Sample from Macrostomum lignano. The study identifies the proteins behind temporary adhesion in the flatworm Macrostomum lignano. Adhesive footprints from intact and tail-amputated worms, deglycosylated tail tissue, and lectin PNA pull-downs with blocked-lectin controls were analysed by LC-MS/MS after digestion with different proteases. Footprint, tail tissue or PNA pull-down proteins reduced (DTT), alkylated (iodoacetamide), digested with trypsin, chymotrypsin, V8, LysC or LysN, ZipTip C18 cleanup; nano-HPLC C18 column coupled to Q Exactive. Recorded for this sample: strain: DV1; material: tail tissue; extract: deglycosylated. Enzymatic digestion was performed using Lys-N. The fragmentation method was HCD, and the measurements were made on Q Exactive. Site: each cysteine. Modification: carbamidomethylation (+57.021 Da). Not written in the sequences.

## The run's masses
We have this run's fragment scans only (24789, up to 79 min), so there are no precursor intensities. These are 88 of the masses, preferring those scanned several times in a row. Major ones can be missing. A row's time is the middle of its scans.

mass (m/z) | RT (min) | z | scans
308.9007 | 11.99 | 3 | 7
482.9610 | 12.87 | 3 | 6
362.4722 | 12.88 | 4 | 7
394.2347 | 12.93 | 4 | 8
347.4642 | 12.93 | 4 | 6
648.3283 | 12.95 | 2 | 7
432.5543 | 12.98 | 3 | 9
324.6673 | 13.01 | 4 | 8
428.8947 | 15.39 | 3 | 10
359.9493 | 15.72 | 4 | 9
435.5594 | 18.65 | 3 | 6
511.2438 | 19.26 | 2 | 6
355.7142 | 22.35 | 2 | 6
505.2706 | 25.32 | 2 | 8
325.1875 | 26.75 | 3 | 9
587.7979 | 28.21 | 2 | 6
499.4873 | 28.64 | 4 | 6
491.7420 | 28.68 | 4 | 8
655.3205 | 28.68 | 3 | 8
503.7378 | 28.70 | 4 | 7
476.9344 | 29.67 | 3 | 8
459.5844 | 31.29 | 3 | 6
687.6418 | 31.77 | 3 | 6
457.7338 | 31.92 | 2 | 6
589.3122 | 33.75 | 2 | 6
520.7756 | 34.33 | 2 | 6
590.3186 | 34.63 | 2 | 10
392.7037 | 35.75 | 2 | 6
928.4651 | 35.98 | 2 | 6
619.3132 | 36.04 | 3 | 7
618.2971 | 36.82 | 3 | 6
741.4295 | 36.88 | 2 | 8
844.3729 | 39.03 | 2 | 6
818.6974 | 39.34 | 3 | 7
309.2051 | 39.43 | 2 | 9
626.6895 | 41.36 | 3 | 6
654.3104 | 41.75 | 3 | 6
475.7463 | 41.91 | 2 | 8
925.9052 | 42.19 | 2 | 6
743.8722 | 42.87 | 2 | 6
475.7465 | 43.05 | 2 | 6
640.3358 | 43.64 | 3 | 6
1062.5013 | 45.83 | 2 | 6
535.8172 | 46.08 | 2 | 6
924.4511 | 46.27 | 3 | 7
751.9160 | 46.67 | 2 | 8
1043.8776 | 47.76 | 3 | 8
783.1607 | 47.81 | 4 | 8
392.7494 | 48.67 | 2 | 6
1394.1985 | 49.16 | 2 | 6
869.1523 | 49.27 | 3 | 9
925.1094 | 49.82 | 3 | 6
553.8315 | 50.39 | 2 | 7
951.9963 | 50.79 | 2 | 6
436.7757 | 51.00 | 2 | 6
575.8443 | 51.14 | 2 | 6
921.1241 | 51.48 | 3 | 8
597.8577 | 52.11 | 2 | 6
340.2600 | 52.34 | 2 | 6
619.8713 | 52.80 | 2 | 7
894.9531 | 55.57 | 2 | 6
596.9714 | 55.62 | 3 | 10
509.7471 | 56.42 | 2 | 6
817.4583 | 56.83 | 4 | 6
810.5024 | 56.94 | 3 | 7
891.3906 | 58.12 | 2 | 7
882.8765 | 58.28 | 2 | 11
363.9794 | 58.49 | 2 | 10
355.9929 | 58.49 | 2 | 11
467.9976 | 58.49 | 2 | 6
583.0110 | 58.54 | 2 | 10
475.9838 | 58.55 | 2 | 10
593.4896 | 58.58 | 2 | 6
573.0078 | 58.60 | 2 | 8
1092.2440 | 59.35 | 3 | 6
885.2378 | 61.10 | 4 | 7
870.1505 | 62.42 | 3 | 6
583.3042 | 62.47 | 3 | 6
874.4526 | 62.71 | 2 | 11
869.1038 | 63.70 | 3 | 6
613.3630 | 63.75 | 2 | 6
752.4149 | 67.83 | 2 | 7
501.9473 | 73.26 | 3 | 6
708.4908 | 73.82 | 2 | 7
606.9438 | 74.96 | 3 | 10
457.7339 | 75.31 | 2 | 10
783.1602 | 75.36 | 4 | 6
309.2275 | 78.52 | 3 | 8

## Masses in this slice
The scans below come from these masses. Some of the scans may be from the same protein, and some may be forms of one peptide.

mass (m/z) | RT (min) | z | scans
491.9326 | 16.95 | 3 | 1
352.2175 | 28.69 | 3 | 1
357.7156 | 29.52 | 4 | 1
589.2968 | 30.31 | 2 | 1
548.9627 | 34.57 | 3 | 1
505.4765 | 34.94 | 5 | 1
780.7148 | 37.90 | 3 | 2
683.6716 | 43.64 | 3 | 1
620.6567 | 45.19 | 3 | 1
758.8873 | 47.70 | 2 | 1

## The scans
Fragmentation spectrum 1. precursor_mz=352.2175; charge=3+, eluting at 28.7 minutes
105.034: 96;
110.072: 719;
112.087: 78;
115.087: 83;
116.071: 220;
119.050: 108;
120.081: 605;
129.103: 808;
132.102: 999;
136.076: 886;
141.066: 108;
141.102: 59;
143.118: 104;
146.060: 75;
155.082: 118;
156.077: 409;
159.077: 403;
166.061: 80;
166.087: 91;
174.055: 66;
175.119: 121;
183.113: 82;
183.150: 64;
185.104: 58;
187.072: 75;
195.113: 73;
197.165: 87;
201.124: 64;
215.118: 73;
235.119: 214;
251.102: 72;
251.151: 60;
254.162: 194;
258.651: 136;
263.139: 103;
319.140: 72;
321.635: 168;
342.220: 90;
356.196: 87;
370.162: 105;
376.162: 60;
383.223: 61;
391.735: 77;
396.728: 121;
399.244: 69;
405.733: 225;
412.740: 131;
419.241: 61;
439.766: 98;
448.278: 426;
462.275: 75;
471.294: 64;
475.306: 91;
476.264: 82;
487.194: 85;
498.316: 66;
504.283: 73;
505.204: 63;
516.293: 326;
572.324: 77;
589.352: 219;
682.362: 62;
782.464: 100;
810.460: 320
Suggested sequence: KNRVPGTGLL - 80%; else something else - 20%
Peak annotations: 132.102 (y1) | 810.460 (b8) | 405.733 (b8 2+) | 396.728 (b8-H2O 2+) | 782.464 (a8) | 112.087 (R-NH3 immonium) | 462.275 (b9 2+) | 399.244 (b3) | 498.316 (b4)

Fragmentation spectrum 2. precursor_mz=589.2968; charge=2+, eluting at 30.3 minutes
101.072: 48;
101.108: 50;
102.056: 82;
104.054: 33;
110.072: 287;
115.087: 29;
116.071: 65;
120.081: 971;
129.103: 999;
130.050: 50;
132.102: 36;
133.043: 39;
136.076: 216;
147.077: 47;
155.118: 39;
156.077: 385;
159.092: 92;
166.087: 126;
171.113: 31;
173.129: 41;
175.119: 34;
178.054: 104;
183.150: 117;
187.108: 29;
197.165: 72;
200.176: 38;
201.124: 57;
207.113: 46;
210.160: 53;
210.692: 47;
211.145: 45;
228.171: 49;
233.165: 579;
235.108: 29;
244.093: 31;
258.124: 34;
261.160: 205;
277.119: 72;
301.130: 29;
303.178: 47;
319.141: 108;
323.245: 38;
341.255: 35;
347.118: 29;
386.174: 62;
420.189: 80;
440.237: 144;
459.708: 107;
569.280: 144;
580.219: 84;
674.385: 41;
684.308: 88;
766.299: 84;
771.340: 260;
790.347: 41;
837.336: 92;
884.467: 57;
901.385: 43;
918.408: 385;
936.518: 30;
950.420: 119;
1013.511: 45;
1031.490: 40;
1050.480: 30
Suggested sequence: KVIAWCTYH - 99%
Peak annotations: 156.077 (y1) | 110.072 (H immonium) | 136.076 (Y immonium) | 950.420 (y7) | 319.141 (y2) | 159.092 (W immonium) | 837.336 (y6) | 766.299 (y5) | 580.219 (y4) | 420.189 (y3) | 210.160 (b2-H2O) | 101.108 (a1) | 228.171 (b2) | 211.145 (b2-NH3) | 133.043 (C(cam) immonium) | 200.176 (a2) | 323.245 (b3-H2O) | 341.255 (b3) | 301.130 (y2-H2O)

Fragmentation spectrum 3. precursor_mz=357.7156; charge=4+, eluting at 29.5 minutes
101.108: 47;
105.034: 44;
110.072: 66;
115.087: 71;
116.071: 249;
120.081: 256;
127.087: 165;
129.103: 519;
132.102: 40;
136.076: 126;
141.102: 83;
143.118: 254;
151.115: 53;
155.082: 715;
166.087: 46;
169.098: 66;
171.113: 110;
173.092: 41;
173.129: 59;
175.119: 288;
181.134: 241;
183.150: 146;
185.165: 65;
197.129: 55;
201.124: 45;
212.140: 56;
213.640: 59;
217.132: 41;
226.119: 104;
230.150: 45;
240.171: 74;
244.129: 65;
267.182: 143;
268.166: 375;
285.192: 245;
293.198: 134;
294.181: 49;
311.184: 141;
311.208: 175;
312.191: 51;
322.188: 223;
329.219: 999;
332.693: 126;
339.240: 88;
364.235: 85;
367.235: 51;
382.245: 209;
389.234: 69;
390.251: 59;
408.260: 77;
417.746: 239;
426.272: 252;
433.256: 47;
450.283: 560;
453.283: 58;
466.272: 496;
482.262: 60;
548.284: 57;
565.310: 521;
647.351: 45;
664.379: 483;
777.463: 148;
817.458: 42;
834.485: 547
Suggested sequence: KTVPAPGLVDKFR - 99%
Peak annotations: 329.219 (b3) | 155.082 (internal PG) | 450.283 (y3) | 834.485 (y7) | 565.310 (y4) | 466.272 (y8 2+) | 664.379 (y5) | 268.166 (internal VPA) | 175.119 (y1) | 120.081 (F immonium) | 143.118 (internal GL-CO) | 426.272 (b4) | 417.746 (y7 2+) | 322.188 (y2) | 311.208 (b3-H2O) | 127.087 (internal PG-CO) | 777.463 (y6) | 311.184 (y8 3+) | 332.693 (y5 2+) | 171.113 (internal GL) | 226.119 (internal APG) | 141.102 (internal PA-CO) | 408.260 (b4-H2O) | 389.234 (y6 2+) | 169.098 (internal PA) | 244.129 (internal DK) | 482.262 (internal PGLVD) | 213.640 (b4 2+) | 173.129 (internal TV-CO) | 548.284 (y4-NH3) | 212.140 (b2-H2O) | 197.129 (internal VP) | 312.191 (b3-NH3) | 367.235 (internal PGLV) | 433.256 (y3-NH3) | 101.108 (a1) | 647.351 (y5-NH3) | 201.124 (internal TV) | 230.150 (b2) | 817.458 (y7-NH3) | 217.132 (y3-NH3 2+)

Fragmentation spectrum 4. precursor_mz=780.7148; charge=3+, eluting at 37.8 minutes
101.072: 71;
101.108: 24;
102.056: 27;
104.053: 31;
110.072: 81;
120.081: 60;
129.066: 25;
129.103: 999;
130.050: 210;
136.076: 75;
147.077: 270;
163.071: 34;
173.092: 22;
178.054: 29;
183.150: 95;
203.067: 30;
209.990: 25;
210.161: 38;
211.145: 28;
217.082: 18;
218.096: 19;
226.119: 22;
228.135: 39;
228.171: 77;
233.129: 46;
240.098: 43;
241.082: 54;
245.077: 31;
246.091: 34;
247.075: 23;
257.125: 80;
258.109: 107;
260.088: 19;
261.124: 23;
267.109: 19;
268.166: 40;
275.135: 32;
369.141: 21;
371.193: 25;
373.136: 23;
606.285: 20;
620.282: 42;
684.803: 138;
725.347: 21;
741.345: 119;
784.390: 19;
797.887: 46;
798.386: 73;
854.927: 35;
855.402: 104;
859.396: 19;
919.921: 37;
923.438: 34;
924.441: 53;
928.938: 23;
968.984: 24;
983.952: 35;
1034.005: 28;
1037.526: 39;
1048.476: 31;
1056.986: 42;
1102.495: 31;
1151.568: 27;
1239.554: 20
Suggested sequence: KVPYPRDTEGWHELIDEQQ - 90%
Peak annotations: 147.077 (y1) | 130.050 (y1-NH3) | 258.109 (y2-NH3) | 110.072 (H immonium) | 257.125 (y2-H2O) | 228.171 (b2) | 136.076 (Y immonium) | 798.386 (b13 2+) | 101.072 (Q immonium) | 1056.986 (y17 2+) | 210.161 (b2-H2O) | 854.927 (b14 2+) | 275.135 (y2) | 1048.476 (y17-NH3 2+) | 211.145 (b2-NH3) | 102.056 (E immonium) | 129.066 (y1-H2O) | 101.108 (a1) | 968.984 (b16 2+) | 373.136 (internal DEQ) | 725.347 (b12-NH3 2+)

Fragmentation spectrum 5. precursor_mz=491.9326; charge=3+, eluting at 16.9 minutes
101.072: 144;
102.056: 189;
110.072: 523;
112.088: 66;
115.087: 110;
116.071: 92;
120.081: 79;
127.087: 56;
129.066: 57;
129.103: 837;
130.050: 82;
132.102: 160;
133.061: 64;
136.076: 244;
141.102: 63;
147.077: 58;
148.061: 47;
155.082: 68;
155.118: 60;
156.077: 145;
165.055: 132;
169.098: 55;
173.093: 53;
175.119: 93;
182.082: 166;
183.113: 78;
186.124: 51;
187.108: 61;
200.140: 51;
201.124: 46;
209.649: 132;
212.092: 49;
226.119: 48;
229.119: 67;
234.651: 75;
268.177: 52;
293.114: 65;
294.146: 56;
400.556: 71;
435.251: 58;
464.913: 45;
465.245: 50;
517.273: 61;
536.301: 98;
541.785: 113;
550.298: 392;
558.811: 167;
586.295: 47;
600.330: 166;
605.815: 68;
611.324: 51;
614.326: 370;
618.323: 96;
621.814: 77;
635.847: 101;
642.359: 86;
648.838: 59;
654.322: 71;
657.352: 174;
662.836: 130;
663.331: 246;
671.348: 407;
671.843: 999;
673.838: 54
Suggested sequence: KREVEARTEQNL as its M+1 isotope - 90%
Peak annotations: 671.348 (b11 2+) | 550.298 (b9 2+) | 614.326 (b10 2+) | 102.056 (E immonium) | 132.102 (y1) | 101.072 (Q immonium) | 662.836 (b11-NH3 2+) | 541.785 (b9-NH3 2+) | 642.359 (b5) | 605.815 (b10-NH3 2+) | 229.119 (y2-NH3) | 112.088 (R-NH3 immonium) | 435.251 (b7 2+) | 268.177 (b2-NH3)

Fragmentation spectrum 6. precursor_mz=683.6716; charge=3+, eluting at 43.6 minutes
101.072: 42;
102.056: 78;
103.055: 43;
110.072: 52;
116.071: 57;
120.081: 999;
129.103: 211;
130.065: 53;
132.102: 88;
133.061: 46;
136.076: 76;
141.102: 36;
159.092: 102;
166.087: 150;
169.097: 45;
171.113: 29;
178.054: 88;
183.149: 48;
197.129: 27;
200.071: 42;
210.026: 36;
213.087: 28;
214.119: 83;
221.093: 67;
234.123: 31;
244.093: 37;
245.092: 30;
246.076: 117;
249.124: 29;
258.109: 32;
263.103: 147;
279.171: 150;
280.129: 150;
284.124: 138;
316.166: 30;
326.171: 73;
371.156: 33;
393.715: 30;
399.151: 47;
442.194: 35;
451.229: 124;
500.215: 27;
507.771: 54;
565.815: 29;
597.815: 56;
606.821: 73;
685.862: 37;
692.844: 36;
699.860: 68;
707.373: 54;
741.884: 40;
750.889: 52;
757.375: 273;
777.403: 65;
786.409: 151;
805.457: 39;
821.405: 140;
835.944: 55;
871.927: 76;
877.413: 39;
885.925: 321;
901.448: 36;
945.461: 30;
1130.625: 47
Suggested sequence: KERRTDDIPTWDQEFL - 99%
Peak annotations: 120.081 (F immonium) | 885.925 (b14 2+) | 757.375 (b12 2+) | 279.171 (y2) | 821.405 (b13 2+) | 451.229 (b7 2+) | 159.092 (W immonium) | 132.102 (y1) | 102.056 (E immonium) | 326.171 (internal DIP) | 606.821 (b10 2+) | 699.860 (b11 2+) | 597.815 (b10-H2O 2+) | 507.771 (b8 2+) | 101.072 (Q immonium) | 877.413 (b14-NH3 2+) | 244.093 (internal DQ) | 901.448 (b7) | 258.109 (internal QE) | 393.715 (b6 2+) | 500.215 (internal PTWD)

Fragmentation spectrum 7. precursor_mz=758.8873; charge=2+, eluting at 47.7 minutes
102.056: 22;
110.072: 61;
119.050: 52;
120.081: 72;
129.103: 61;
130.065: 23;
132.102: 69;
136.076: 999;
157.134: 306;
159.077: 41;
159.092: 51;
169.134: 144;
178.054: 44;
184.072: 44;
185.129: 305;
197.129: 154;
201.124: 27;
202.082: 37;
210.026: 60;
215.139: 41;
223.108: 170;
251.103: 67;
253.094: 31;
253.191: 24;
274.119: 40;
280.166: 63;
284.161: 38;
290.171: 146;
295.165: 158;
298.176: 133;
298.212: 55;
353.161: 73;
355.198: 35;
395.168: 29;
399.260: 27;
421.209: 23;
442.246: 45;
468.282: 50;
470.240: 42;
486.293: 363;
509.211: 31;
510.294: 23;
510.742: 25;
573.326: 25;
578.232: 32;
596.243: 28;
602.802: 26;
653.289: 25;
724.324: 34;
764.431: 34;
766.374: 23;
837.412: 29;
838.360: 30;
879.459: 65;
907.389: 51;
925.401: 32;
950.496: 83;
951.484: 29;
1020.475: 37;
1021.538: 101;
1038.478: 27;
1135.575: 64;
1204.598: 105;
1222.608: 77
Suggested sequence: ALLTEVHDAANSYL - 99%
Peak annotations: 136.076 (Y immonium) | 157.134 (a2) | 185.129 (b2) | 223.108 (internal SY-CO) | 295.165 (y2) | 197.129 (internal LT-H2O) | 1204.598 (b12-H2O) | 1021.538 (b10) | 950.496 (b9) | 1222.608 (b12) | 132.102 (y1) | 251.103 (internal SY) | 879.459 (b8) | 1135.575 (b11) | 110.072 (H immonium) | 298.212 (b3) | 184.072 (internal NS-H2O) | 215.139 (internal LT) | 202.082 (internal NS) | 764.431 (b7) | 253.094 (internal HD) | 395.168 (internal HDAA) | 399.260 (b4) | 602.802 (b12-H2O 2+) | 510.294 (b5-H2O) | 102.056 (E immonium)

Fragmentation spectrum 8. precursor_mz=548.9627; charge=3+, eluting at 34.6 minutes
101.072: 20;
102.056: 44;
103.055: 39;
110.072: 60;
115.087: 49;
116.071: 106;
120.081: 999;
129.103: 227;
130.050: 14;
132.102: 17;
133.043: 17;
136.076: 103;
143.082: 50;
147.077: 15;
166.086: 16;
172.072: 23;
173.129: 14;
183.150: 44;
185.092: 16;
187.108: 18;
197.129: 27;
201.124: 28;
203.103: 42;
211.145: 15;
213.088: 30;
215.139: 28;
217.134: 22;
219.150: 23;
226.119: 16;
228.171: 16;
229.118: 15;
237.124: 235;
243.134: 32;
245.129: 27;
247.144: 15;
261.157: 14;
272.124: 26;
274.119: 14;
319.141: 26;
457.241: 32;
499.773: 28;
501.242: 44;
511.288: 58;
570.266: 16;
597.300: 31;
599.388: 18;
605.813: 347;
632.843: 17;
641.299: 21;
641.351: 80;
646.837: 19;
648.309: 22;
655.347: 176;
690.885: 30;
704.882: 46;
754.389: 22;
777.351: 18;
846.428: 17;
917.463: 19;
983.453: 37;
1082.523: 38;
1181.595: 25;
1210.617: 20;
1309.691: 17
Suggested sequence: KVNDLASRNPDVVFA - 99%
Peak annotations: 120.081 (F immonium) | 605.813 (b11 2+) | 237.124 (y2) | 655.347 (b12 2+) | 704.882 (b13 2+) | 457.241 (b4) | 597.300 (b11-NH3 2+) | 213.088 (internal PD) | 201.124 (internal DL-CO) | 499.773 (b9 2+) | 219.150 (internal VF-CO) | 1210.617 (b11) | 646.837 (b12-NH3 2+) | 1309.691 (b12) | 185.092 (internal PD-CO) | 228.171 (b2) | 247.144 (internal VF) | 211.145 (b2-NH3) | 229.118 (internal DL)

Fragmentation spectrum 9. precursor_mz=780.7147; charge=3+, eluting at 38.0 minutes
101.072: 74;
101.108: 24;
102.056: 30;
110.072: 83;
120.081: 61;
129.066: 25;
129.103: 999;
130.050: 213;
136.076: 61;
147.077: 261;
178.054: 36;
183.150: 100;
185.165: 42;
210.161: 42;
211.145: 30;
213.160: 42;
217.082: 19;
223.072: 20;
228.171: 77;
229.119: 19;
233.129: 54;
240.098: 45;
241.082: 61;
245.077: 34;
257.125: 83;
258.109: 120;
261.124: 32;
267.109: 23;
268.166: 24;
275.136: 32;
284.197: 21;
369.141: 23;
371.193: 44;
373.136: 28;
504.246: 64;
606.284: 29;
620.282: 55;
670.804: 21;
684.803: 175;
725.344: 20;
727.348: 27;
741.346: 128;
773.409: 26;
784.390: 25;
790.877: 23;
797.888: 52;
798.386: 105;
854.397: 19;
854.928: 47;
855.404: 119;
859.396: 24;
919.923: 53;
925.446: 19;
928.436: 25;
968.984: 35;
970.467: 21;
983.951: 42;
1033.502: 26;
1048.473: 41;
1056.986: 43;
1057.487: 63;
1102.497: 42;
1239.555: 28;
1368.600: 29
The same precursor as scan 4 and at about the same time. Shared peaks include that scan's b2, b13 2+, b14 2+, b16 2+, y1, y2 and y17 2+.
Suggested sequence: KVPYPRDTEGWHELIDEQQ - 90%
Peak annotations: 147.077 (y1) | 130.050 (y1-NH3) | 258.109 (y2-NH3) | 798.386 (b13 2+) | 110.072 (H immonium) | 257.125 (y2-H2O) | 228.171 (b2) | 101.072 (Q immonium) | 1057.487 (y17 2+ isotope) | 136.076 (Y immonium) | 854.928 (b14 2+) | 1056.986 (y17 2+) | 210.161 (b2-H2O) | 1048.473 (y17-NH3 2+) | 968.984 (b16 2+) | 275.136 (y2) | 102.056 (E immonium) | 211.145 (b2-NH3) | 373.136 (internal DEQ) | 1033.502 (b17 2+) | 129.066 (y1-H2O) | 101.108 (a1) | 725.344 (b12-NH3 2+)

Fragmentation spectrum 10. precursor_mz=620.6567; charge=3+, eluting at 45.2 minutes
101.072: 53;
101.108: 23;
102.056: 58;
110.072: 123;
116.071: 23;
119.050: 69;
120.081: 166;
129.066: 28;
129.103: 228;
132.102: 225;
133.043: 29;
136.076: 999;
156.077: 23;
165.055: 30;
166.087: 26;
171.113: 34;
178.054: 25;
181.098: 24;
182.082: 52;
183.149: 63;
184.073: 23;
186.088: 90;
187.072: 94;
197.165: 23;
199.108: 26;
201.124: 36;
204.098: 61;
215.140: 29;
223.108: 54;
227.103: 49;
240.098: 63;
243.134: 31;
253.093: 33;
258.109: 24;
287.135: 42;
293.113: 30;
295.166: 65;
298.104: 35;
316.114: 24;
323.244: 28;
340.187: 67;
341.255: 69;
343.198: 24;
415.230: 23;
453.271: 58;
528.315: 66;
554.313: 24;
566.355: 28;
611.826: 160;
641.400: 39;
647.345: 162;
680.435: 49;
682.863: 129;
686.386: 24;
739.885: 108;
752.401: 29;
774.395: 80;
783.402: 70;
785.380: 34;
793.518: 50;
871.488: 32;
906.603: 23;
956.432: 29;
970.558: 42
Relative to scan 7, this peptide measures about 343.19 Da heavier. Recurring here: that scan's y1 and y2. Moved by the same mass: scan 7's b2 to 528.315 (b5 here), b3 to 641.400 (b6 here).
Suggested sequence: KSQALLTEVHDAANSYL - 99%
Peak annotations: 136.076 (Y immonium) | 132.102 (y1) | 647.345 (b12 2+) | 611.826 (b11 2+) | 682.863 (b13 2+) | 110.072 (H immonium) | 739.885 (b14 2+) | 187.072 (internal DA) | 186.088 (internal AN) | 774.395 (b15-H2O 2+) | 783.402 (b15 2+) | 528.315 (b5) | 295.166 (y2) | 102.056 (E immonium) | 101.072 (Q immonium) | 970.558 (b9) | 287.135 (internal SQA) | 641.400 (b6) | 253.093 (internal HD) | 871.488 (b8) | 215.140 (internal LT) | 199.108 (b2-NH3) | 554.313 (b10 2+) | 258.109 (internal DAA) | 415.230 (b4) | 101.108 (a1)
Likely interfering peptide: KIVPEILLEQG [z=2] - 204.098 (y2) | 341.255 (b3) | 680.435 (b6) | 793.518 (b7) | 906.603 (b8)

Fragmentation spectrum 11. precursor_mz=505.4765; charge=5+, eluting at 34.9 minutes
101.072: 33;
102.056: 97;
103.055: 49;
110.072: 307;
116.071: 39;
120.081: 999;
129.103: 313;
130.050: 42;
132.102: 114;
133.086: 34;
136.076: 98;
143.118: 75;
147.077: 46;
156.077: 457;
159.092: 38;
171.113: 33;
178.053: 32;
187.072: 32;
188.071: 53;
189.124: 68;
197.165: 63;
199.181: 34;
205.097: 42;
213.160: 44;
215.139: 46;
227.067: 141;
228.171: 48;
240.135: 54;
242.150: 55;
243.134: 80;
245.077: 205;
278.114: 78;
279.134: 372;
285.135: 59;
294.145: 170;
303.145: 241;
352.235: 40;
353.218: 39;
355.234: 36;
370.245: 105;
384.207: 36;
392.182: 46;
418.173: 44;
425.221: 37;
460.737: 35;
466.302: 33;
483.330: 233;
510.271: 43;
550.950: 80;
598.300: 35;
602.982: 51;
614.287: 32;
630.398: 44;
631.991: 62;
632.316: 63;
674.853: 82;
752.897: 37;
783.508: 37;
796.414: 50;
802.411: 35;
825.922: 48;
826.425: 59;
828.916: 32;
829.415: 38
Suggested sequence: KQLIFSGVGGTDRKPHAVTIDFH - 90%
Peak annotations: 120.081 (F immonium) | 156.077 (y1) | 110.072 (H immonium) | 303.145 (y2) | 483.330 (b4) | 370.245 (b3) | 550.950 (y15 3+) | 143.118 (internal AV-CO) | 631.991 (y18 3+) | 285.135 (y2-H2O) | 826.425 (y15 2+ isotope) | 242.150 (internal QL) | 240.135 (b2-NH3) | 602.982 (y17 3+) | 825.922 (y15 2+) | 215.139 (internal TI) | 418.173 (y3) | 630.398 (b5) | 352.235 (b3-H2O) | 353.218 (b3-NH3) | 355.234 (internal QLI) | 802.411 (y7) | 101.072 (Q immonium) | 171.113 (internal AV) | 466.302 (b4-NH3)

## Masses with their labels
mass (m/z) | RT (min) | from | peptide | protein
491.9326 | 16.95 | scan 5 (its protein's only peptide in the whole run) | KREVEARTEQNL as its M+1 isotope | Stathmin (A0A267GXX2) (rests on one peptide)
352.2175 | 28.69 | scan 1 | KNRVPGTGLL (uncertain) | ATP synthase subunit d, mitochondrial (A0A1I8I4Q9), if the peptide is right
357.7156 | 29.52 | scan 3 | KTVPAPGLVDKFR | ATP synthase subunit d, mitochondrial (A0A1I8I4Q9)
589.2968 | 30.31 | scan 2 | KVIAWCTYH | S-phase kinase-associated protein 1 (A0A267EHK5)
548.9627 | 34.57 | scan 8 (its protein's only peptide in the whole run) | KVNDLASRNPDVVFA | Thioredoxin (A0A1I8GD84) (rests on one peptide)
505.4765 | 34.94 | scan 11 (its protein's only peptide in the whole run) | KQLIFSGVGGTDRKPHAVTIDFH | CS domain-containing protein (A0A267E1H9) (rests on one peptide)
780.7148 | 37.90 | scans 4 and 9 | KVPYPRDTEGWHELIDEQQ | ATP synthase subunit d, mitochondrial (A0A1I8I4Q9)
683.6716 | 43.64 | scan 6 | KERRTDDIPTWDQEFL | S-phase kinase-associated protein 1 (A0A267EHK5)
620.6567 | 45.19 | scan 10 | KSQALLTEVHDAANSYL | ATP synthase subunit d, mitochondrial (A0A1I8I4Q9)
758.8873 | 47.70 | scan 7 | ALLTEVHDAANSYL | ATP synthase subunit d, mitochondrial (A0A1I8I4Q9)

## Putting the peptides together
- Scans 2 and 6: 2 peptides of S-phase kinase-associated protein 1 (BOX15_Mlig001336g2, A0A267EHK5). These scans cover residues 62-70 and 83-98 of its 168 residues.
- Scans 3, 4, 7, 9 and 10: 4 peptides of ATP synthase subunit d, mitochondrial (A0A1I8I4Q9). These scans cover residues 60-72, 79-97 and 106-122 of its 183 residues. Scan 1 may belong here too.